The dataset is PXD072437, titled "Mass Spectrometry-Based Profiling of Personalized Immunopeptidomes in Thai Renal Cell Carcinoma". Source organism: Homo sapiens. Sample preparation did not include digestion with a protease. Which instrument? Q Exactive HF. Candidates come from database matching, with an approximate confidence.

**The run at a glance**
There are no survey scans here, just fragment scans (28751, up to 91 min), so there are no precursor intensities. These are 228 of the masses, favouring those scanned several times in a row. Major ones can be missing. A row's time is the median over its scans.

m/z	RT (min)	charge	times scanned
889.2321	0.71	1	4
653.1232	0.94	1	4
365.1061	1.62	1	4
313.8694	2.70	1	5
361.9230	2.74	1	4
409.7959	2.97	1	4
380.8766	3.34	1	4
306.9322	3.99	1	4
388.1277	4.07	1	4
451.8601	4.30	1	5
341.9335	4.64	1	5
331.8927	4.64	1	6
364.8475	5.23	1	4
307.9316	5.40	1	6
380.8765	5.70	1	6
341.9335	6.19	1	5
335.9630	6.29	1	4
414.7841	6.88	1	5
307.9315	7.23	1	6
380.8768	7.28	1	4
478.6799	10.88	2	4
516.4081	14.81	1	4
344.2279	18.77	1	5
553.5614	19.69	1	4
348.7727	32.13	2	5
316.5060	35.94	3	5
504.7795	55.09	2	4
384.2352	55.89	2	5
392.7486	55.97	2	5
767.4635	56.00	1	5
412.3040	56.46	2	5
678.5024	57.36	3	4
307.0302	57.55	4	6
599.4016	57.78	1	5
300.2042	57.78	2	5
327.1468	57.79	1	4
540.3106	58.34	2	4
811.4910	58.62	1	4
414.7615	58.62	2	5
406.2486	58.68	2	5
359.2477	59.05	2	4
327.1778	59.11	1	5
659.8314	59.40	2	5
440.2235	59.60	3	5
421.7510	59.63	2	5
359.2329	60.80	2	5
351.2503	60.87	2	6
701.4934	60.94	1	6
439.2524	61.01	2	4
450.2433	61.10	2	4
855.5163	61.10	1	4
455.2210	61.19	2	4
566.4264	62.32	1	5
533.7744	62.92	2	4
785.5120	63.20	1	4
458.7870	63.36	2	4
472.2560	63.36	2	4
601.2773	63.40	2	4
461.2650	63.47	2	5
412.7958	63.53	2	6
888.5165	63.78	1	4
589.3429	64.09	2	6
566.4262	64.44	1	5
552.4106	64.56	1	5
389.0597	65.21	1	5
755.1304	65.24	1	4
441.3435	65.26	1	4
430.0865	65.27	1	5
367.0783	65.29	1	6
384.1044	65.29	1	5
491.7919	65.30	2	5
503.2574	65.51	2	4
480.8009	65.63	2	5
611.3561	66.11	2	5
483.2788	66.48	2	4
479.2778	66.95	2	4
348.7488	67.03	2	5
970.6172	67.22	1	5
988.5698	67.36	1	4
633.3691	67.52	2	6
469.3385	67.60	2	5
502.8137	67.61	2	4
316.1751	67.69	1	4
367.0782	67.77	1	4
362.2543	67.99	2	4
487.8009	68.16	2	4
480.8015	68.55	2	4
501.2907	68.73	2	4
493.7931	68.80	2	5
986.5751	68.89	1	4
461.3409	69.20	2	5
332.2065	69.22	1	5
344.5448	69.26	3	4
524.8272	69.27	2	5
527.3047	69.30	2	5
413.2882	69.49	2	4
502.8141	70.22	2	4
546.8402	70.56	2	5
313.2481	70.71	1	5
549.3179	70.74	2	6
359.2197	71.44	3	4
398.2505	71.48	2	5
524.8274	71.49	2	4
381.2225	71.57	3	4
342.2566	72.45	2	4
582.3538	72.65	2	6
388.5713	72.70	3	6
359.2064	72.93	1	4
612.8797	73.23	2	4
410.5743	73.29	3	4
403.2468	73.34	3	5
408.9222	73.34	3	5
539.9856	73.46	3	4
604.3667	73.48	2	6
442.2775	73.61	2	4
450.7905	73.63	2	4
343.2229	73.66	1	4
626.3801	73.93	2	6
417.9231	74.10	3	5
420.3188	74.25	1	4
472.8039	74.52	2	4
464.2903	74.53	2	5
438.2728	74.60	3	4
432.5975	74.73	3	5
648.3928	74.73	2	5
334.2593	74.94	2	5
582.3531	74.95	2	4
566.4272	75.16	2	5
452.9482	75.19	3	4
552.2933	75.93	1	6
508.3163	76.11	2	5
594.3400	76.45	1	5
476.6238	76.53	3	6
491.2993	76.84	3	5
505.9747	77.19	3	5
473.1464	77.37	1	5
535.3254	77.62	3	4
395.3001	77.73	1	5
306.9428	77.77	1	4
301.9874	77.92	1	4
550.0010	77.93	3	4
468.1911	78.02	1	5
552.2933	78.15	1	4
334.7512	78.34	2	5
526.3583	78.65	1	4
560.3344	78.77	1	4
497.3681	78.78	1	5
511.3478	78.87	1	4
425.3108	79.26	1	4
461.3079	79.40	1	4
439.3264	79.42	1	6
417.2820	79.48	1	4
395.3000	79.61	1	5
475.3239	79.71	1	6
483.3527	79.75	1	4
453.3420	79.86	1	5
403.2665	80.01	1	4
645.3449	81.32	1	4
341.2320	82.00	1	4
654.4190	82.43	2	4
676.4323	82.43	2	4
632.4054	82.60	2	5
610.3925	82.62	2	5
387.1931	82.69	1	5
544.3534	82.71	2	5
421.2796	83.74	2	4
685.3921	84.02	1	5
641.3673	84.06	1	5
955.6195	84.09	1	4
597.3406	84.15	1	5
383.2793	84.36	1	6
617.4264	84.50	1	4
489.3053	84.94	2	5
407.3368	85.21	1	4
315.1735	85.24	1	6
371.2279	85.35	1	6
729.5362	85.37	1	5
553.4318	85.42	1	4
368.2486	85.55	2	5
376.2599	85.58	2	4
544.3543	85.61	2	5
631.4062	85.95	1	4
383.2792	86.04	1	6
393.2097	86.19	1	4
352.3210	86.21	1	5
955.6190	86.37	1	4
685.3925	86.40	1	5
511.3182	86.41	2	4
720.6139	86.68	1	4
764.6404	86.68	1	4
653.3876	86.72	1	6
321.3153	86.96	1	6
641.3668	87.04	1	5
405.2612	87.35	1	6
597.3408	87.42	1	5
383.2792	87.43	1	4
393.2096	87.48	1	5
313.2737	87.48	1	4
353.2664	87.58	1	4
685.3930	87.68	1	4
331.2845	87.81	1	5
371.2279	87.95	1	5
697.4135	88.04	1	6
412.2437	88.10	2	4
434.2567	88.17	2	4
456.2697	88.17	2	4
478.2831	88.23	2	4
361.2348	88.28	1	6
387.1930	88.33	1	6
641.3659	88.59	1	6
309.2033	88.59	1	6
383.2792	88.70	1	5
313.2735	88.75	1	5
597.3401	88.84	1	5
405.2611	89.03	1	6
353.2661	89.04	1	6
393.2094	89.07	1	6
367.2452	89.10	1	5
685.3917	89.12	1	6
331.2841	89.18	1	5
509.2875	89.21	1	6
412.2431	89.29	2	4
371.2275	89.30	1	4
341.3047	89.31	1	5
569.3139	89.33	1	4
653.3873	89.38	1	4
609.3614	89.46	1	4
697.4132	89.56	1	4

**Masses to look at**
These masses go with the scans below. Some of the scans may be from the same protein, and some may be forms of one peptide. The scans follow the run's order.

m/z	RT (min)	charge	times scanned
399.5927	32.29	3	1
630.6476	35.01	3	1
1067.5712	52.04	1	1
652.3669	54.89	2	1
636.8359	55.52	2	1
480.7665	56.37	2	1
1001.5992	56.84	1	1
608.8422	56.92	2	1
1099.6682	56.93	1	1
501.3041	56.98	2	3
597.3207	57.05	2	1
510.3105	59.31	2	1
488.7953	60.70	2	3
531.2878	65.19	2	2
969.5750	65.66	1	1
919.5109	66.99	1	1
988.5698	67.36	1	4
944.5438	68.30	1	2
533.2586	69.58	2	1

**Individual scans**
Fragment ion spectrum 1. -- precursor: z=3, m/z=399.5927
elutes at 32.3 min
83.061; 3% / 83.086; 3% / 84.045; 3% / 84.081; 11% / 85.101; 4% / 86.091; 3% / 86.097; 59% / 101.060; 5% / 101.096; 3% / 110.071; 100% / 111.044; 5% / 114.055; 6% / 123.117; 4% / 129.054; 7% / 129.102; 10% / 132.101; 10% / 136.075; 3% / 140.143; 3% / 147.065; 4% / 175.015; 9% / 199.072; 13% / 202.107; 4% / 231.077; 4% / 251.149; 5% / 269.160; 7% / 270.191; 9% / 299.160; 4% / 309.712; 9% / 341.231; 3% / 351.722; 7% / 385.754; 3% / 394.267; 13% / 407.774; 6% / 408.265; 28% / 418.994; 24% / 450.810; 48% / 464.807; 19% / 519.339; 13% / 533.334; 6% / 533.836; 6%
Peptide candidates:
#1 RLLRYLIHL 98%
Protein: Atos homolog protein A (ATOSA, Q32MH5)
Labelled peaks:
83.061; 3% "unknown" / 83.086; 3% "unknown" / 84.045; 3% "unknown" / 84.081; 11% "unknown" / 85.101; 4% "unknown" / 86.091; 3% "unknown" / 86.097; 59% "imm(L/I)" / 101.060; 5% "unknown" / 101.096; 3% "unknown" / 110.071; 100% "imm(H)" / 111.044; 5% "unknown" / 114.055; 6% "unknown" / 123.117; 4% "unknown" / 129.054; 7% "unknown" / 129.102; 10% "unknown" / 132.101; 10% "y1+" / 136.075; 3% "imm(Y)" / 140.143; 3% "unknown" / 147.065; 4% "unknown" / 175.015; 9% "unknown" / 199.072; 13% "unknown" / 202.107; 4% "unknown" / 231.077; 4% "unknown" / 251.149; 5% "y2-H2O+" / 269.160; 7% "y2+" / 270.191; 9% "b2+" / 299.160; 4% "unknown" / 309.712; 9% "unknown" / 341.231; 3% "unknown" / 351.722; 7% "b5++" / 385.754; 3% "unknown" / 394.267; 13% "unknown" / 407.774; 6% "unknown" / 408.265; 28% "b6++" / 418.994; 24% "unknown" / 450.810; 48% "unknown" / 464.807; 19% "b7++" / 519.339; 13% "unknown" / 533.334; 6% "b8++" / 533.836; 6% "b8++ iso1"

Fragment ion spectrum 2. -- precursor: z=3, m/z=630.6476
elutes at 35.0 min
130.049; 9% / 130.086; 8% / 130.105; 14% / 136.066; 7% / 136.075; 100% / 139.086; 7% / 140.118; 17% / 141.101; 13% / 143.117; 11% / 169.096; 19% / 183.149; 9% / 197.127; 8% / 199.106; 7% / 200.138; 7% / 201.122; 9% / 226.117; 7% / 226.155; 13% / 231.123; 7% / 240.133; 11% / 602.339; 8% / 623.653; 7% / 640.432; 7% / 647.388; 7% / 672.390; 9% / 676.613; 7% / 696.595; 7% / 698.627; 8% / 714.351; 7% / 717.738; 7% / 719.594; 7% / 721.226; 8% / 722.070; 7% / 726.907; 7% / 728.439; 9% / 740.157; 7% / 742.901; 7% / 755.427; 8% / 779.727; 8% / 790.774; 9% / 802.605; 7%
Peptide candidates: not identified

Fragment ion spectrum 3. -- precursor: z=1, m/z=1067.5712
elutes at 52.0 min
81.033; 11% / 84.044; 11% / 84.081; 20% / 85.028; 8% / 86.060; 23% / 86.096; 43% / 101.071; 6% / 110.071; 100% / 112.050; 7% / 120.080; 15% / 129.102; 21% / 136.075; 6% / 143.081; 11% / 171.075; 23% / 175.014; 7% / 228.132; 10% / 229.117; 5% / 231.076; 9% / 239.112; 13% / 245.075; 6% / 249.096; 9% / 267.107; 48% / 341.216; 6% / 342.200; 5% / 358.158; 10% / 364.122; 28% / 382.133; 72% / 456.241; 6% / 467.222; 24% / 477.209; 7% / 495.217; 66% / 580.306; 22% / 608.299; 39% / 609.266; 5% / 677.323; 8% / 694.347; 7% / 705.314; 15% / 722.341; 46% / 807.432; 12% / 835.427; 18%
Peptide candidates:
#1 HEDLLNITL 99%
Protein: Kinesin-associated protein 3 (KIFAP3, Q92845)
Labelled peaks:
81.033; 11% "unknown" / 84.044; 11% "imm(E-H2O)" / 84.081; 20% "unknown" / 85.028; 8% "unknown" / 86.060; 23% "unknown" / 86.096; 43% "imm(L/I)" / 101.071; 6% "unknown" / 110.071; 100% "imm(H)" / 112.050; 7% "unknown" / 120.080; 15% "unknown" / 129.102; 21% "unknown" / 136.075; 6% "unknown" / 143.081; 11% "unknown" / 171.075; 23% "unknown" / 175.014; 7% "unknown" / 228.132; 10% "internal LN" / 229.117; 5% "internal DL" / 231.076; 9% "unknown" / 239.112; 13% "a2+" / 245.075; 6% "internal ED" / 249.096; 9% "unknown" / 267.107; 48% "b2+" / 341.216; 6% "internal LLN" / 342.200; 5% "internal DLL" / 358.158; 10% "internal EDL" / 364.122; 28% "unknown" / 382.133; 72% "b3+" / 456.241; 6% "internal DLLN" / 467.222; 24% "a4+" / 477.209; 7% "b4-H2O+" / 495.217; 66% "b4+" / 580.306; 22% "a5+" / 608.299; 39% "b5+" / 609.266; 5% "unknown" / 677.323; 8% "unknown" / 694.347; 7% "a6+" / 705.314; 15% "b6-NH3+" / 722.341; 46% "b6+" / 807.432; 12% "a7+" / 835.427; 18% "b7+"

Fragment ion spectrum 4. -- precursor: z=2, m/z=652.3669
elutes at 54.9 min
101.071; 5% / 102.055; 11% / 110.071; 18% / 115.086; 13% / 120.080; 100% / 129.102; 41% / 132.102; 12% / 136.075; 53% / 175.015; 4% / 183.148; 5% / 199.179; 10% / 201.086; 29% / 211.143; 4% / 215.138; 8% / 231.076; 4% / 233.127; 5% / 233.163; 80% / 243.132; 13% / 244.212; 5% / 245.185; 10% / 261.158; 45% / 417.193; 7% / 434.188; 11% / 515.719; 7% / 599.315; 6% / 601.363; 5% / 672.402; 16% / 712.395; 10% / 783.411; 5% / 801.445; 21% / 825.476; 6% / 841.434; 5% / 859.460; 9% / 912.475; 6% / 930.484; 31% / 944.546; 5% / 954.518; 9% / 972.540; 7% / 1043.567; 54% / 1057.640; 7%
Peptide candidates:
#1 FLLEEARLIEA 99%
Protein: Protein O-mannosyl-transferase TMTC2 (TMTC2, Q8N394)
Labelled peaks:
101.071; 5% "unknown" / 102.055; 11% "imm(E)" / 110.071; 18% "unknown" / 115.086; 13% "unknown" / 120.080; 100% "imm(F)" / 129.102; 41% "unknown" / 132.102; 12% "unknown" / 136.075; 53% "unknown" / 175.015; 4% "unknown" / 183.148; 5% "unknown" / 199.179; 10% "unknown" / 201.086; 29% "y2-H2O+" / 211.143; 4% "unknown" / 215.138; 8% "internal LE-CO" / 231.076; 4% "unknown" / 233.127; 5% "unknown" / 233.163; 80% "a2+" / 243.132; 13% "internal LE" / 244.212; 5% "unknown" / 245.185; 10% "unknown" / 261.158; 45% "b2+" / 417.193; 7% "unknown" / 434.188; 11% "unknown" / 515.719; 7% "unknown" / 599.315; 6% "unknown" / 601.363; 5% "y5+" / 672.402; 16% "y6+" / 712.395; 10% "unknown" / 783.411; 5% "unknown" / 801.445; 21% "y7+" / 825.476; 6% "unknown" / 841.434; 5% "unknown" / 859.460; 9% "b7+" / 912.475; 6% "y8-H2O+" / 930.484; 31% "y8+" / 944.546; 5% "a8+" / 954.518; 9% "unknown" / 972.540; 7% "b8+" / 1043.567; 54% "y9+" / 1057.640; 7% "unknown"

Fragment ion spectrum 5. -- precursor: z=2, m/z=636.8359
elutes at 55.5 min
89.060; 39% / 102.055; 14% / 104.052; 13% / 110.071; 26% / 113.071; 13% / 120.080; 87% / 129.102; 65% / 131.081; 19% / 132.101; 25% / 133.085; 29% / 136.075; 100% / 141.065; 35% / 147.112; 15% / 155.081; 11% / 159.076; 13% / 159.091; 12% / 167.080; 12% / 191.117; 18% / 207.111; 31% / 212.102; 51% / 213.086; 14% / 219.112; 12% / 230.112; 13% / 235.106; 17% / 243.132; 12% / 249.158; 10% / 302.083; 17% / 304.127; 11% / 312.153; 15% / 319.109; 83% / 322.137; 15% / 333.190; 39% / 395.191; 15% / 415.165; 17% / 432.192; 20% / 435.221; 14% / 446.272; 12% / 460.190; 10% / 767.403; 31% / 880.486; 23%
Peptide candidates:
#1 GTAYLSSFLWK 99%
Protein: Alpha-methylacyl-CoA racemase (AMACR, Q9UHK6)
Labelled peaks:
89.060; 39% "unknown" / 102.055; 14% "unknown" / 104.052; 13% "unknown" / 110.071; 26% "unknown" / 113.071; 13% "unknown" / 120.080; 87% "imm(F)" / 129.102; 65% "y1-H2O+" / 131.081; 19% "a2+" / 132.101; 25% "unknown" / 133.085; 29% "unknown" / 136.075; 100% "imm(Y)" / 141.065; 35% "b2-H2O+" / 147.112; 15% "y1+" / 155.081; 11% "unknown" / 159.076; 13% "b2+" / 159.091; 12% "imm(W)" / 167.080; 12% "unknown" / 191.117; 18% "unknown" / 207.111; 31% "internal AY-CO" / 212.102; 51% "b3-H2O+" / 213.086; 14% "unknown" / 219.112; 12% "unknown" / 230.112; 13% "b3+" / 235.106; 17% "internal AY" / 243.132; 12% "unknown" / 249.158; 10% "unknown" / 302.083; 17% "unknown" / 304.127; 11% "internal SSF-H2O" / 312.153; 15% "unknown" / 319.109; 83% "unknown" / 322.137; 15% "internal SSF" / 333.190; 39% "y2+" / 395.191; 15% "unknown" / 415.165; 17% "unknown" / 432.192; 20% "unknown" / 435.221; 14% "internal AYLS" / 446.272; 12% "y3+" / 460.190; 10% "unknown" / 767.403; 31% "y6+" / 880.486; 23% "y7+"

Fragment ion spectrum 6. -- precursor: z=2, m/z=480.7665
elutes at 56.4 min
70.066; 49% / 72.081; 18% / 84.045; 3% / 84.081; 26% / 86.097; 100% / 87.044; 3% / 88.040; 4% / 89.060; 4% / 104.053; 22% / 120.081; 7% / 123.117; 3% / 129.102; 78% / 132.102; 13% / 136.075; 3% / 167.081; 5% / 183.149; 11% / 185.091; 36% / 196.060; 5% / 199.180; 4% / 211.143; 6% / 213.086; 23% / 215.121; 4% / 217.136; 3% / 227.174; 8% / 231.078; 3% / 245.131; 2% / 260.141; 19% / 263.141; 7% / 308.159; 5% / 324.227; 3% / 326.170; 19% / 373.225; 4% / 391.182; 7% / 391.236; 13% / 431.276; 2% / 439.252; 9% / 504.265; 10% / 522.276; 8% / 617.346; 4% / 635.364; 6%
Peptide candidates:
#1 DPLLMKMI 99%
Protein: Kinesin-associated protein 3 (KIFAP3, Q92845)
Labelled peaks:
70.066; 49% "imm(P)" / 72.081; 18% "unknown" / 84.045; 3% "unknown" / 84.081; 26% "imm(K-NH3)" / 86.097; 100% "imm(L/I)" / 87.044; 3% "unknown" / 88.040; 4% "a1+" / 89.060; 4% "unknown" / 104.053; 22% "imm(M)" / 120.081; 7% "unknown" / 123.117; 3% "unknown" / 129.102; 78% "unknown" / 132.102; 13% "y1+" / 136.075; 3% "unknown" / 167.081; 5% "unknown" / 183.149; 11% "internal PL-CO" / 185.091; 36% "a2+" / 196.060; 5% "unknown" / 199.180; 4% "internal LL-CO" / 211.143; 6% "internal PL" / 213.086; 23% "b2+" / 215.121; 4% "unknown" / 217.136; 3% "unknown" / 227.174; 8% "internal LL" / 231.078; 3% "unknown" / 245.131; 2% "y2-H2O+" / 260.141; 19% "internal MK" / 263.141; 7% "y2+" / 308.159; 5% "b3-H2O+" / 324.227; 3% "internal PLL" / 326.170; 19% "b3+" / 373.225; 4% "y3-H2O+" / 391.182; 7% "internal MKM" / 391.236; 13% "y3+" / 431.276; 2% "unknown" / 439.252; 9% "b4+" / 504.265; 10% "y4-H2O+" / 522.276; 8% "y4+" / 617.346; 4% "unknown" / 635.364; 6% "y5+"

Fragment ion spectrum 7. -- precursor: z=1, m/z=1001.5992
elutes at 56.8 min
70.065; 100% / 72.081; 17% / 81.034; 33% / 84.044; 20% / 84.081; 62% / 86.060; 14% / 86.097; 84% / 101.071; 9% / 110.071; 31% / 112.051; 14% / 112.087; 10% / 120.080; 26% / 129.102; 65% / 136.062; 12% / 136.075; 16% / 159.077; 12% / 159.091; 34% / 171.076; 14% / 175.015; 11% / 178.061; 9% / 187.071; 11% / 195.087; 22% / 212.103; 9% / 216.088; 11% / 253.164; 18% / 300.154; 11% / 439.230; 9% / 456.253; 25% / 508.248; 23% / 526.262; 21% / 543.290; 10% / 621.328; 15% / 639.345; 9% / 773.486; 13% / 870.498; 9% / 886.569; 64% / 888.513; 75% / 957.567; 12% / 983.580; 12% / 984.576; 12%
Peptide candidates:
#1 DALRSILTI 99%
Protein: Methionine--tRNA ligase, cytoplasmic (MARS1, P56192)
Labelled peaks:
70.065; 100% "unknown" / 72.081; 17% "unknown" / 81.034; 33% "unknown" / 84.044; 20% "unknown" / 84.081; 62% "unknown" / 86.060; 14% "unknown" / 86.097; 84% "imm(L/I)" / 101.071; 9% "unknown" / 110.071; 31% "unknown" / 112.051; 14% "unknown" / 112.087; 10% "imm(R-NH3)" / 120.080; 26% "unknown" / 129.102; 65% "unknown" / 136.062; 12% "unknown" / 136.075; 16% "unknown" / 159.077; 12% "a2+" / 159.091; 34% "unknown" / 171.076; 14% "unknown" / 175.015; 11% "unknown" / 178.061; 9% "unknown" / 187.071; 11% "b2+" / 195.087; 22% "unknown" / 212.103; 9% "unknown" / 216.088; 11% "unknown" / 253.164; 18% "unknown" / 300.154; 11% "b3+" / 439.230; 9% "b4-NH3+" / 456.253; 25% "b4+" / 508.248; 23% "unknown" / 526.262; 21% "b5-NH3+" / 543.290; 10% "b5+" / 621.328; 15% "unknown" / 639.345; 9% "b6-NH3+" / 773.486; 13% "unknown" / 870.498; 9% "b8+" / 886.569; 64% "y8+" / 888.513; 75% "unknown" / 957.567; 12% "unknown" / 983.580; 12% "precursor-H2O+" / 984.576; 12% "precursor-NH3+"

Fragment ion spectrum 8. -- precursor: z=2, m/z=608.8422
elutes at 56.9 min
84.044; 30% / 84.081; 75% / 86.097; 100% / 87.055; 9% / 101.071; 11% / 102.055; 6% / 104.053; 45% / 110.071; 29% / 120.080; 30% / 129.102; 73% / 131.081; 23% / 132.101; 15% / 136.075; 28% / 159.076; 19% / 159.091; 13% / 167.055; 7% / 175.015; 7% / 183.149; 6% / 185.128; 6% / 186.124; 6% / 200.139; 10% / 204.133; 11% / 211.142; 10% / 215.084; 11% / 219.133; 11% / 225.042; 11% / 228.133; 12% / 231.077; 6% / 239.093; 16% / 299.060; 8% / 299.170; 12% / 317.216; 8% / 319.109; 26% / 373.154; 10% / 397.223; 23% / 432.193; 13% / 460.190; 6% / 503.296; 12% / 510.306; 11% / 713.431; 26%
Peptide candidates:
#1 SAMTLPLWIGK 99%
Protein: SAGA-associated factor 29 (SGF29, Q96ES7)
Labelled peaks:
84.044; 30% "unknown" / 84.081; 75% "imm(K-NH3)" / 86.097; 100% "imm(L/I)" / 87.055; 9% "unknown" / 101.071; 11% "unknown" / 102.055; 6% "unknown" / 104.053; 45% "imm(M)" / 110.071; 29% "unknown" / 120.080; 30% "unknown" / 129.102; 73% "y1-H2O+" / 131.081; 23% "a2+" / 132.101; 15% "unknown" / 136.075; 28% "unknown" / 159.076; 19% "b2+" / 159.091; 13% "imm(W)" / 167.055; 7% "unknown" / 175.015; 7% "unknown" / 183.149; 6% "unknown" / 185.128; 6% "unknown" / 186.124; 6% "y2-H2O+" / 200.139; 10% "unknown" / 204.133; 11% "y2+" / 211.142; 10% "unknown" / 215.084; 11% "unknown" / 219.133; 11% "unknown" / 225.042; 11% "unknown" / 228.133; 12% "unknown" / 231.077; 6% "unknown" / 239.093; 16% "unknown" / 299.060; 8% "unknown" / 299.170; 12% "unknown" / 317.216; 8% "y3+" / 319.109; 26% "unknown" / 373.154; 10% "b4-H2O+" / 397.223; 23% "internal PLW" / 432.193; 13% "unknown" / 460.190; 6% "unknown" / 503.296; 12% "y4+" / 510.306; 11% "internal LPLW" / 713.431; 26% "y6+"

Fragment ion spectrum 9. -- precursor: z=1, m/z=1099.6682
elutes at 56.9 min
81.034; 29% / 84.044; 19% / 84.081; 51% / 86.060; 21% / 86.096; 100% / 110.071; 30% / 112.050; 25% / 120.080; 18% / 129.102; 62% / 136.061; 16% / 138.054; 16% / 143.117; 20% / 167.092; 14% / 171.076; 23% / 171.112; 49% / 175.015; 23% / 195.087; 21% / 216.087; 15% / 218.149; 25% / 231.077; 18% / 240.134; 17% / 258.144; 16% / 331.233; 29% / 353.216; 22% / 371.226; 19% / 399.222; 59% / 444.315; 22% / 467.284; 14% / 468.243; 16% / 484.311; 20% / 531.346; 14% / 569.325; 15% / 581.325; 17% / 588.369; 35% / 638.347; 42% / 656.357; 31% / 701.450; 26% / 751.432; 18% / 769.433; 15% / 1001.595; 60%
Peptide candidates:
#1 AVLDLGSLLAK 99%
Protein: Protein FAM149A (FAM149A, A5PLN7)
Labelled peaks:
81.034; 29% "unknown" / 84.044; 19% "unknown" / 84.081; 51% "imm(K-NH3)" / 86.060; 21% "unknown" / 86.096; 100% "imm(L/I)" / 110.071; 30% "unknown" / 112.050; 25% "unknown" / 120.080; 18% "unknown" / 129.102; 62% "y1-H2O+" / 136.061; 16% "unknown" / 138.054; 16% "unknown" / 143.117; 20% "a2+" / 167.092; 14% "unknown" / 171.076; 23% "unknown" / 171.112; 49% "b2+" / 175.015; 23% "unknown" / 195.087; 21% "unknown" / 216.087; 15% "unknown" / 218.149; 25% "y2+" / 231.077; 18% "unknown" / 240.134; 17% "internal LGS-H2O" / 258.144; 16% "internal LGS" / 331.233; 29% "y3+" / 353.216; 22% "unknown" / 371.226; 19% "a4+" / 399.222; 59% "b4+" / 444.315; 22% "y4+" / 467.284; 14% "unknown" / 468.243; 16% "unknown" / 484.311; 20% "unknown" / 531.346; 14% "y5+" / 569.325; 15% "b6+" / 581.325; 17% "unknown" / 588.369; 35% "y6+" / 638.347; 42% "b7-H2O+" / 656.357; 31% "b7+" / 701.450; 26% "y7+" / 751.432; 18% "b8-H2O+" / 769.433; 15% "b8+" / 1001.595; 60% "unknown"

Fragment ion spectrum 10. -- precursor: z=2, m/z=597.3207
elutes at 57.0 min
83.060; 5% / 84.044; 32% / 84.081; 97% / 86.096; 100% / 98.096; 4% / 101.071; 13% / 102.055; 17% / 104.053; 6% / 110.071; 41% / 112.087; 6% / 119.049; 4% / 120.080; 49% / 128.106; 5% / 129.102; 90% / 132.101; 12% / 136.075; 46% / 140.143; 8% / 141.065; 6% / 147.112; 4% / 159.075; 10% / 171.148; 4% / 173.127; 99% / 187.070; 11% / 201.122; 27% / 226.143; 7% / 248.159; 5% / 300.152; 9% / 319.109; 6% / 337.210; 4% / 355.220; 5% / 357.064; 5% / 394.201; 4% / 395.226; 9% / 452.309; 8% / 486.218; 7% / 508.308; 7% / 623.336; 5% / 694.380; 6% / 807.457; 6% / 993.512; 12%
Peptide candidates:
#1 TVADLADLFTK 90%
Protein: E3 ubiquitin-protein ligase SHPRH (SHPRH, Q149N8)
Labelled peaks:
83.060; 5% "unknown" / 84.044; 32% "unknown" / 84.081; 97% "imm(K-NH3)" / 86.096; 100% "imm(L/I)" / 98.096; 4% "unknown" / 101.071; 13% "unknown" / 102.055; 17% "unknown" / 104.053; 6% "unknown" / 110.071; 41% "unknown" / 112.087; 6% "unknown" / 119.049; 4% "unknown" / 120.080; 49% "imm(F)" / 128.106; 5% "unknown" / 129.102; 90% "y1-H2O+" / 132.101; 12% "unknown" / 136.075; 46% "unknown" / 140.143; 8% "unknown" / 141.065; 6% "unknown" / 147.112; 4% "y1+" / 159.075; 10% "internal AD-CO" / 171.148; 4% "unknown" / 173.127; 99% "a2+" / 187.070; 11% "internal AD" / 201.122; 27% "b2+" / 226.143; 7% "unknown" / 248.159; 5% "y2+" / 300.152; 9% "internal ADL" / 319.109; 6% "unknown" / 337.210; 4% "unknown" / 355.220; 5% "unknown" / 357.064; 5% "unknown" / 394.201; 4% "unknown" / 395.226; 9% "y3+" / 452.309; 8% "unknown" / 486.218; 7% "unknown" / 508.308; 7% "y4+" / 623.336; 5% "y5+" / 694.380; 6% "unknown" / 807.457; 6% "y7+" / 993.512; 12% "y9+"

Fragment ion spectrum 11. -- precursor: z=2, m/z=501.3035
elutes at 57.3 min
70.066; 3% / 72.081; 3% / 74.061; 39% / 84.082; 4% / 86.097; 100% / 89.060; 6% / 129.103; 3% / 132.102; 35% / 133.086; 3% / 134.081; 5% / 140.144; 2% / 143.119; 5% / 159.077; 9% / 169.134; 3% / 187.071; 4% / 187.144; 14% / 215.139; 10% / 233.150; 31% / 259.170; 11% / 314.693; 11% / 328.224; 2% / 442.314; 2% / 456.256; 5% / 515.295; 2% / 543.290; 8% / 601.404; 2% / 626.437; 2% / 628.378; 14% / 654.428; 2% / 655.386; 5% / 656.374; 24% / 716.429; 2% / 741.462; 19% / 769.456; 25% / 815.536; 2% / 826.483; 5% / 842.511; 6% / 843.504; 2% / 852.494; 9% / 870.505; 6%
The same neutral mass as scan 7, in a different charge state and at about the same time. Shared peaks include that scan's b2+, b4+, b5+ and b8+.
Peptide candidates:
#1 DALRSILTI 99%
Protein: Methionine--tRNA ligase, cytoplasmic (MARS1, P56192)
Labelled peaks:
70.066; 3% "unknown" / 72.081; 3% "unknown" / 74.061; 39% "imm(T)" / 84.082; 4% "unknown" / 86.097; 100% "imm(L/I)" / 89.060; 6% "unknown" / 129.103; 3% "unknown" / 132.102; 35% "y1+" / 133.086; 3% "unknown" / 134.081; 5% "unknown" / 140.144; 2% "unknown" / 143.119; 5% "unknown" / 159.077; 9% "a2+" / 169.134; 3% "unknown" / 187.071; 4% "b2+" / 187.144; 14% "unknown" / 215.139; 10% "y2-H2O+" / 233.150; 31% "y2+" / 259.170; 11% "unknown" / 314.693; 11% "unknown" / 328.224; 2% "y3-H2O+" / 442.314; 2% "unknown" / 456.256; 5% "b4+" / 515.295; 2% "a5+" / 543.290; 8% "b5+" / 601.404; 2% "unknown" / 626.437; 2% "unknown" / 628.378; 14% "a6+" / 654.428; 2% "unknown" / 655.386; 5% "unknown" / 656.374; 24% "b6+" / 716.429; 2% "unknown" / 741.462; 19% "a7+" / 769.456; 25% "b7+" / 815.536; 2% "y7+" / 826.483; 5% "unknown" / 842.511; 6% "a8+" / 843.504; 2% "unknown" / 852.494; 9% "b8-H2O+" / 870.505; 6% "b8+"

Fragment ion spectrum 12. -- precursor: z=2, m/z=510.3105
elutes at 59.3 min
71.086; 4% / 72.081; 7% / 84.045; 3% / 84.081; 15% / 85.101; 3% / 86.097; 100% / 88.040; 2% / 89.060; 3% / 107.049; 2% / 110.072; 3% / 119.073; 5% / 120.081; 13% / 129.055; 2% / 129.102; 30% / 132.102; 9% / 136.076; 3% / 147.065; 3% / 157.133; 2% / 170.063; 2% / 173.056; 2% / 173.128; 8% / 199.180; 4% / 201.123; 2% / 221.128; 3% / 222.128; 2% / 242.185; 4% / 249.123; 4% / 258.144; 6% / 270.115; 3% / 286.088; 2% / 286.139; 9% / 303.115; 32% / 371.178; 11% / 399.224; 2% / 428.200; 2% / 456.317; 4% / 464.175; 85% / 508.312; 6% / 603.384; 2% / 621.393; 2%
Peptide candidates:
#1 DGILIKTFI 95%
Protein: WD repeat-containing protein 75 (WDR75, Q8IWA0)
Labelled peaks:
71.086; 4% "unknown" / 72.081; 7% "unknown" / 84.045; 3% "unknown" / 84.081; 15% "imm(K-NH3)" / 85.101; 3% "unknown" / 86.097; 100% "imm(L/I)" / 88.040; 2% "a1+" / 89.060; 3% "unknown" / 107.049; 2% "unknown" / 110.072; 3% "unknown" / 119.073; 5% "unknown" / 120.081; 13% "imm(F)" / 129.055; 2% "unknown" / 129.102; 30% "unknown" / 132.102; 9% "y1+" / 136.076; 3% "unknown" / 147.065; 3% "unknown" / 157.133; 2% "unknown" / 170.063; 2% "unknown" / 173.056; 2% "b2+" / 173.128; 8% "unknown" / 199.180; 4% "unknown" / 201.123; 2% "unknown" / 221.128; 3% "unknown" / 222.128; 2% "unknown" / 242.185; 4% "unknown" / 249.123; 4% "unknown" / 258.144; 6% "a3+" / 270.115; 3% "unknown" / 286.088; 2% "unknown" / 286.139; 9% "b3+" / 303.115; 32% "unknown" / 371.178; 11% "unknown" / 399.224; 2% "b4+" / 428.200; 2% "unknown" / 456.317; 4% "internal LIKT" / 464.175; 85% "unknown" / 508.312; 6% "y4+" / 603.384; 2% "y5-H2O+" / 621.393; 2% "y5+"

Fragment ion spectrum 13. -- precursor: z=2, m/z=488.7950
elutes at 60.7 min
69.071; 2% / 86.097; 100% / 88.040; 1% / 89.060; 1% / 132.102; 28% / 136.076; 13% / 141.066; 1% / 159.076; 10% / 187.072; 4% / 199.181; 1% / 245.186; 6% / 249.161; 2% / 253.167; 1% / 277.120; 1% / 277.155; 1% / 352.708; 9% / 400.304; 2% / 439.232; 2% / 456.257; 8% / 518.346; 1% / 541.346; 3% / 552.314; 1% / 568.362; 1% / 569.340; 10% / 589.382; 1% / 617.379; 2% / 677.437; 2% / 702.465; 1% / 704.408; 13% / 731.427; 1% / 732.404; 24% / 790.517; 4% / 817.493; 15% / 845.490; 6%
Peptide candidates:
#1 DALRLYLI 98%
Protein: Isoleucine--tRNA ligase, cytoplasmic (IARS1, P41252)
Labelled peaks:
69.071; 2% "unknown" / 86.097; 100% "imm(L/I)" / 88.040; 1% "a1+" / 89.060; 1% "unknown" / 132.102; 28% "y1+" / 136.076; 13% "imm(Y)" / 141.066; 1% "unknown" / 159.076; 10% "a2+" / 187.072; 4% "b2+" / 199.181; 1% "unknown" / 245.186; 6% "y2+" / 249.161; 2% "internal LY-CO" / 253.167; 1% "unknown" / 277.120; 1% "unknown" / 277.155; 1% "internal LY" / 352.708; 9% "unknown" / 400.304; 2% "unknown" / 439.232; 2% "b4-NH3+" / 456.257; 8% "b4+" / 518.346; 1% "unknown" / 541.346; 3% "a5+" / 552.314; 1% "b5-NH3+" / 568.362; 1% "unknown" / 569.340; 10% "b5+" / 589.382; 1% "unknown" / 617.379; 2% "unknown" / 677.437; 2% "y5+" / 702.465; 1% "unknown" / 704.408; 13% "a6+" / 731.427; 1% "unknown" / 732.404; 24% "b6+" / 790.517; 4% "y6+" / 817.493; 15% "a7+" / 845.490; 6% "b7+"

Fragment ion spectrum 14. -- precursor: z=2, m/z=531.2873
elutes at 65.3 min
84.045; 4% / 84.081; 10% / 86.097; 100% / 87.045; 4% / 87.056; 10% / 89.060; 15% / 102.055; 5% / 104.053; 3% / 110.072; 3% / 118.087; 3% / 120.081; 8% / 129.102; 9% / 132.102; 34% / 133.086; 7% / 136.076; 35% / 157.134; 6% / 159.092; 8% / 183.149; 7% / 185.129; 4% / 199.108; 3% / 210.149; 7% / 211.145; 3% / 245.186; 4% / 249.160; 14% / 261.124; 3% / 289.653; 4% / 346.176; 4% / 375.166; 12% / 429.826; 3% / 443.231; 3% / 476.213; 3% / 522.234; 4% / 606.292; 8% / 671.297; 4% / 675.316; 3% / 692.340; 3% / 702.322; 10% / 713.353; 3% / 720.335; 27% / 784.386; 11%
Peptide candidates:
#1 TPFPYNPLI 99%
Protein: Nuclear receptor corepressor 2 (NCOR2, Q9Y618)
Labelled peaks:
84.045; 4% "unknown" / 84.081; 10% "unknown" / 86.097; 100% "imm(L/I)" / 87.045; 4% "unknown" / 87.056; 10% "imm(N)" / 89.060; 15% "unknown" / 102.055; 5% "unknown" / 104.053; 3% "unknown" / 110.072; 3% "unknown" / 118.087; 3% "unknown" / 120.081; 8% "imm(F)" / 129.102; 9% "unknown" / 132.102; 34% "y1+" / 133.086; 7% "unknown" / 136.076; 35% "imm(Y)" / 157.134; 6% "unknown" / 159.092; 8% "unknown" / 183.149; 7% "internal PL-CO" / 185.129; 4% "unknown" / 199.108; 3% "b2+" / 210.149; 7% "unknown" / 211.145; 3% "internal PL" / 245.186; 4% "y2+" / 249.160; 14% "unknown" / 261.124; 3% "internal PY" / 289.653; 4% "unknown" / 346.176; 4% "b3+" / 375.166; 12% "internal PYN" / 429.826; 3% "unknown" / 443.231; 3% "b4+" / 476.213; 3% "unknown" / 522.234; 4% "internal FPYN" / 606.292; 8% "b5+" / 671.297; 4% "unknown" / 675.316; 3% "unknown" / 692.340; 3% "a6+" / 702.322; 10% "b6-H2O+" / 713.353; 3% "unknown" / 720.335; 27% "b6+" / 784.386; 11% "unknown"

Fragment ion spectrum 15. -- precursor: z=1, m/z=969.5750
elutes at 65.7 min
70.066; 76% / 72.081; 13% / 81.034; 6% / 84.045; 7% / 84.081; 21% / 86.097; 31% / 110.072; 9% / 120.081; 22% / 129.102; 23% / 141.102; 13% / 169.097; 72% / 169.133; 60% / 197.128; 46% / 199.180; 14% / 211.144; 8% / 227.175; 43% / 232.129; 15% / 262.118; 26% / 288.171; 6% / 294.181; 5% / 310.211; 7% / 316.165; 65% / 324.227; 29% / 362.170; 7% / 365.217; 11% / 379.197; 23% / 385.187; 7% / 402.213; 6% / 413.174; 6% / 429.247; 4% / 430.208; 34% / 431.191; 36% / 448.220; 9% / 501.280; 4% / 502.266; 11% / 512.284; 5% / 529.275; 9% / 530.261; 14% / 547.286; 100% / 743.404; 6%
Peptide candidates:
#1 ILPVPAFNV 98%
Protein: Alpha-enolase (ENO1, P06733) (or a close relative)
Labelled peaks:
70.066; 76% "imm(P)" / 72.081; 13% "imm(V)" / 81.034; 6% "unknown" / 84.045; 7% "unknown" / 84.081; 21% "unknown" / 86.097; 31% "imm(L/I)" / 110.072; 9% "unknown" / 120.081; 22% "imm(F)" / 129.102; 23% "unknown" / 141.102; 13% "internal PA-CO" / 169.097; 72% "internal PA" / 169.133; 60% "internal PV-CO" / 197.128; 46% "internal PV" / 199.180; 14% "a2+" / 211.144; 8% "internal LP" / 227.175; 43% "b2+" / 232.129; 15% "y2+" / 262.118; 26% "internal FN" / 288.171; 6% "unknown" / 294.181; 5% "internal PVP" / 310.211; 7% "internal LPV" / 316.165; 65% "internal PAF" / 324.227; 29% "b3+" / 362.170; 7% "unknown" / 365.217; 11% "internal PVPA" / 379.197; 23% "y3+" / 385.187; 7% "unknown" / 402.213; 6% "unknown" / 413.174; 6% "unknown" / 429.247; 4% "unknown" / 430.208; 34% "internal PAFN" / 431.191; 36% "unknown" / 448.220; 9% "unknown" / 501.280; 4% "unknown" / 502.266; 11% "unknown" / 512.284; 5% "internal PVPAF" / 529.275; 9% "unknown" / 530.261; 14% "y5-NH3+" / 547.286; 100% "y5+" / 743.404; 6% "y7+"

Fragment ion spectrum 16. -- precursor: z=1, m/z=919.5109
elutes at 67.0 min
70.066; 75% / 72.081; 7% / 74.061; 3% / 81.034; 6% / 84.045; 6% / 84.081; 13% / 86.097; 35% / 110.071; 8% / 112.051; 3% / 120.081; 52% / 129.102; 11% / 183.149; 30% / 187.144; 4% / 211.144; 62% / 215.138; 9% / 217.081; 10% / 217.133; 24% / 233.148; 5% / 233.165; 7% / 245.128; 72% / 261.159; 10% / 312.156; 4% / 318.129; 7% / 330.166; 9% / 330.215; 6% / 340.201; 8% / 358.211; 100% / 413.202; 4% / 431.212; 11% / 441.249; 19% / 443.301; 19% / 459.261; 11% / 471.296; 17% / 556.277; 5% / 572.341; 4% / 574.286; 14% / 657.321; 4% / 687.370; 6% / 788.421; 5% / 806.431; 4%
Peptide candidates:
#1 LPFLTDTI 99%
Protein: Serine/threonine-protein phosphatase 2A 65 kDa regulatory subunit A alpha isoform (PPP2R1A, P30153) (or a close relative)
Labelled peaks:
70.066; 75% "imm(P)" / 72.081; 7% "unknown" / 74.061; 3% "imm(T)" / 81.034; 6% "unknown" / 84.045; 6% "unknown" / 84.081; 13% "unknown" / 86.097; 35% "imm(L/I)" / 110.071; 8% "unknown" / 112.051; 3% "unknown" / 120.081; 52% "imm(F)" / 129.102; 11% "unknown" / 183.149; 30% "a2+" / 187.144; 4% "unknown" / 211.144; 62% "b2+" / 215.138; 9% "y2-H2O+" / 217.081; 10% "internal TD" / 217.133; 24% "internal PF-CO" / 233.148; 5% "y2+" / 233.165; 7% "internal FL-CO" / 245.128; 72% "internal PF" / 261.159; 10% "internal FL" / 312.156; 4% "unknown" / 318.129; 7% "internal TDT" / 330.166; 9% "y3-H2O+" / 330.215; 6% "a3+" / 340.201; 8% "unknown" / 358.211; 100% "b3+" / 413.202; 4% "unknown" / 431.212; 11% "y4-H2O+" / 441.249; 19% "unknown" / 443.301; 19% "a4+" / 459.261; 11% "internal PFLT" / 471.296; 17% "b4+" / 556.277; 5% "unknown" / 572.341; 4% "b5+" / 574.286; 14% "internal PFLTD" / 657.321; 4% "unknown" / 687.370; 6% "b6+" / 788.421; 5% "b7+" / 806.431; 4% "y7+"

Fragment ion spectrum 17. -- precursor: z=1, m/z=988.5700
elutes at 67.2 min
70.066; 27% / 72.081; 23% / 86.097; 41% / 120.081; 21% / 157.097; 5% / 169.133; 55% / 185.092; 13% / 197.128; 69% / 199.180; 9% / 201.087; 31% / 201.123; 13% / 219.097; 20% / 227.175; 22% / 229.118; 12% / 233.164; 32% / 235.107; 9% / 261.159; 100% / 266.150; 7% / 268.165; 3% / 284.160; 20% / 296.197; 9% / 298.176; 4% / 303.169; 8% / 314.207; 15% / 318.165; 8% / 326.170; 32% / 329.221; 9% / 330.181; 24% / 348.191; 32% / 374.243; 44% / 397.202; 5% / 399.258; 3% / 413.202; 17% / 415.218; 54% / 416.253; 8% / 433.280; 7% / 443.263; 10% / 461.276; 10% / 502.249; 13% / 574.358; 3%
Peptide candidates:
#1 FLSILPGEL 50%
#2 FLLLSPVEA 40%
The evidence is split between these peptides.
Labelled peaks, taking the likeliest candidate:
70.066; 27% "imm(P)" / 72.081; 23% "unknown" / 86.097; 41% "imm(L/I)" / 120.081; 21% "imm(F)" / 157.097; 5% "unknown" / 169.133; 55% "unknown" / 185.092; 13% "unknown" / 197.128; 69% "unknown" / 199.180; 9% "internal IL-CO" / 201.087; 31% "unknown" / 201.123; 13% "internal LS" / 219.097; 20% "unknown" / 227.175; 22% "internal IL" / 229.118; 12% "unknown" / 233.164; 32% "a2+" / 235.107; 9% "unknown" / 261.159; 100% "b2+" / 266.150; 7% "unknown" / 268.165; 3% "internal LPG" / 284.160; 20% "unknown" / 296.197; 9% "internal LSI-H2O" / 298.176; 4% "unknown" / 303.169; 8% "unknown" / 314.207; 15% "internal LSI" / 318.165; 8% "y3+" / 326.170; 32% "unknown" / 329.221; 9% "unknown" / 330.181; 24% "unknown" / 348.191; 32% "b3+" / 374.243; 44% "unknown" / 397.202; 5% "unknown" / 399.258; 3% "unknown" / 413.202; 17% "unknown" / 415.218; 54% "y4+" / 416.253; 8% "unknown" / 433.280; 7% "a4+" / 443.263; 10% "b4-H2O+" / 461.276; 10% "b4+" / 502.249; 13% "unknown" / 574.358; 3% "b5+"

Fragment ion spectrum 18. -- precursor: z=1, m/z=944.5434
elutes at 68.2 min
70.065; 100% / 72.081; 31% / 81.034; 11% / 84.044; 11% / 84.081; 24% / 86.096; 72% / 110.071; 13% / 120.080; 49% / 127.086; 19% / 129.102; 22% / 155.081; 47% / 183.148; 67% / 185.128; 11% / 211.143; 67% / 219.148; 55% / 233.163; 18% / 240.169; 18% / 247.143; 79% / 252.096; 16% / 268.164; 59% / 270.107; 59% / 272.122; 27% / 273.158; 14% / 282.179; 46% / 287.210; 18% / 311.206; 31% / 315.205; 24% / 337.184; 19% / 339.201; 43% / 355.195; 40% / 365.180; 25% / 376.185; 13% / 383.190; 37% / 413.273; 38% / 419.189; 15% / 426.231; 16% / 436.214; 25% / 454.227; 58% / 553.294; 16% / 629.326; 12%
Peptide candidates:
#1 VFIDGPLAL 85%
#2 something unlisted 15%
Protein: tRNA 2'-phosphotransferase 1 (TRPT1, Q86TN4)
Labelled peaks:
70.065; 100% "imm(P)" / 72.081; 31% "imm(V)" / 81.034; 11% "unknown" / 84.044; 11% "unknown" / 84.081; 24% "unknown" / 86.096; 72% "imm(L/I)" / 110.071; 13% "unknown" / 120.080; 49% "imm(F)" / 127.086; 19% "unknown" / 129.102; 22% "unknown" / 155.081; 47% "unknown" / 183.148; 67% "unknown" / 185.128; 11% "y2-H2O+" / 211.143; 67% "unknown" / 219.148; 55% "a2+" / 233.163; 18% "unknown" / 240.169; 18% "unknown" / 247.143; 79% "b2+" / 252.096; 16% "unknown" / 268.164; 59% "internal GPL" / 270.107; 59% "internal DGP" / 272.122; 27% "unknown" / 273.158; 14% "unknown" / 282.179; 46% "internal PLA" / 287.210; 18% "unknown" / 311.206; 31% "unknown" / 315.205; 24% "unknown" / 337.184; 19% "unknown" / 339.201; 43% "internal GPLA" / 355.195; 40% "unknown" / 365.180; 25% "unknown" / 376.185; 13% "internal FID" / 383.190; 37% "internal IDGP" / 413.273; 38% "y4+" / 419.189; 15% "unknown" / 426.231; 16% "unknown" / 436.214; 25% "unknown" / 454.227; 58% "unknown" / 553.294; 16% "unknown" / 629.326; 12% "b6+"

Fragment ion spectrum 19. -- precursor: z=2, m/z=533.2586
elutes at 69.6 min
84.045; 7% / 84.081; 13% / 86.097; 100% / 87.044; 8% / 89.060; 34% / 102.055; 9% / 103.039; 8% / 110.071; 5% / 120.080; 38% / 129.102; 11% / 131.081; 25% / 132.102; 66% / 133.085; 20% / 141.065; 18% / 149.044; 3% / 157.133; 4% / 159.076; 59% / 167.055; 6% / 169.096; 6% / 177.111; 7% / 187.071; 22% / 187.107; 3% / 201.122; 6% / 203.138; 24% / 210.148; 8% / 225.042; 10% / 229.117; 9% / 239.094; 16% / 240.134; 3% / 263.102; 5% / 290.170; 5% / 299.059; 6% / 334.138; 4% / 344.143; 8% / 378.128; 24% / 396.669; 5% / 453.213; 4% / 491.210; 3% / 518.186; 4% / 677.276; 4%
Peptide candidates:
#1 GEFDDLVSAL 99%
Protein: Disheveled-associated activator of morphogenesis 1 (DAAM1, Q9Y4D1) (or a close relative)
Labelled peaks:
84.045; 7% "imm(E-H2O)" / 84.081; 13% "unknown" / 86.097; 100% "imm(L/I)" / 87.044; 8% "unknown" / 89.060; 34% "unknown" / 102.055; 9% "imm(E)" / 103.039; 8% "unknown" / 110.071; 5% "unknown" / 120.080; 38% "imm(F)" / 129.102; 11% "unknown" / 131.081; 25% "unknown" / 132.102; 66% "y1+" / 133.085; 20% "unknown" / 141.065; 18% "unknown" / 149.044; 3% "unknown" / 157.133; 4% "unknown" / 159.076; 59% "a2+" / 167.055; 6% "unknown" / 169.096; 6% "internal VS-H2O" / 177.111; 7% "unknown" / 187.071; 22% "b2+" / 187.107; 3% "internal VS" / 201.122; 6% "internal DL-CO" / 203.138; 24% "y2+" / 210.148; 8% "unknown" / 225.042; 10% "unknown" / 229.117; 9% "internal DL" / 239.094; 16% "unknown" / 240.134; 3% "unknown" / 263.102; 5% "internal FD" / 290.170; 5% "y3+" / 299.059; 6% "unknown" / 334.138; 4% "b3+" / 344.143; 8% "internal DDL" / 378.128; 24% "internal FDD" / 396.669; 5% "unknown" / 453.213; 4% "unknown" / 491.210; 3% "internal FDDL" / 518.186; 4% "unknown" / 677.276; 4% "b6+"

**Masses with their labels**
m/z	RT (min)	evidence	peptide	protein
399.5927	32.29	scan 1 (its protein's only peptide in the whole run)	RLLRYLIHL	ATOSA (rests on one peptide)
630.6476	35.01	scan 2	unknown	-
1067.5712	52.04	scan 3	HEDLLNITL	KIFAP3
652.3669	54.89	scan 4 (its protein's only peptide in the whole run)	FLLEEARLIEA	TMTC2 (rests on one peptide)
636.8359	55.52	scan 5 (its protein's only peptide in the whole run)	GTAYLSSFLWK	AMACR (rests on one peptide)
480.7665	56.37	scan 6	DPLLMKMI	KIFAP3
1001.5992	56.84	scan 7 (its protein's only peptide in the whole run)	DALRSILTI	MARS1 (rests on one peptide)
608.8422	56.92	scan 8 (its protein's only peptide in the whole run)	SAMTLPLWIGK	SGF29 (rests on one peptide)
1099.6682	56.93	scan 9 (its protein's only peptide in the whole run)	AVLDLGSLLAK	FAM149A (rests on one peptide)
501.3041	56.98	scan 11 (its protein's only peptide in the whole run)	DALRSILTI	MARS1 (rests on one peptide)
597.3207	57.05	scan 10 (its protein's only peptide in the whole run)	TVADLADLFTK	SHPRH (rests on one peptide)
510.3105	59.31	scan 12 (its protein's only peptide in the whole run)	DGILIKTFI	WDR75 (rests on one peptide)
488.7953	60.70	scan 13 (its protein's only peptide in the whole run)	DALRLYLI	IARS1 (rests on one peptide)
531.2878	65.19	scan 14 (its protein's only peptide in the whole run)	TPFPYNPLI	NCOR2 (rests on one peptide)
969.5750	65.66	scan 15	ILPVPAFNV	ENO1 (or a close relative)
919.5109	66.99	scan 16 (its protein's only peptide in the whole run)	LPFLTDTI	PPP2R1A (or a close relative) (rests on one peptide)
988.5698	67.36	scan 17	FLSILPGEL (uncertain)	-
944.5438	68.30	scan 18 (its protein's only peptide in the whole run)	VFIDGPLAL	TRPT1 (rests on one peptide)
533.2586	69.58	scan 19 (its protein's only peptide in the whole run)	GEFDDLVSAL	DAAM1 (or a close relative) (rests on one peptide)

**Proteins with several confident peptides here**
- Scans 3 and 6: 2 peptides of Kinesin-associated protein 3 (KIFAP3, Q92845). These scans cover residues 357-365 and 480-487 of its 792 residues.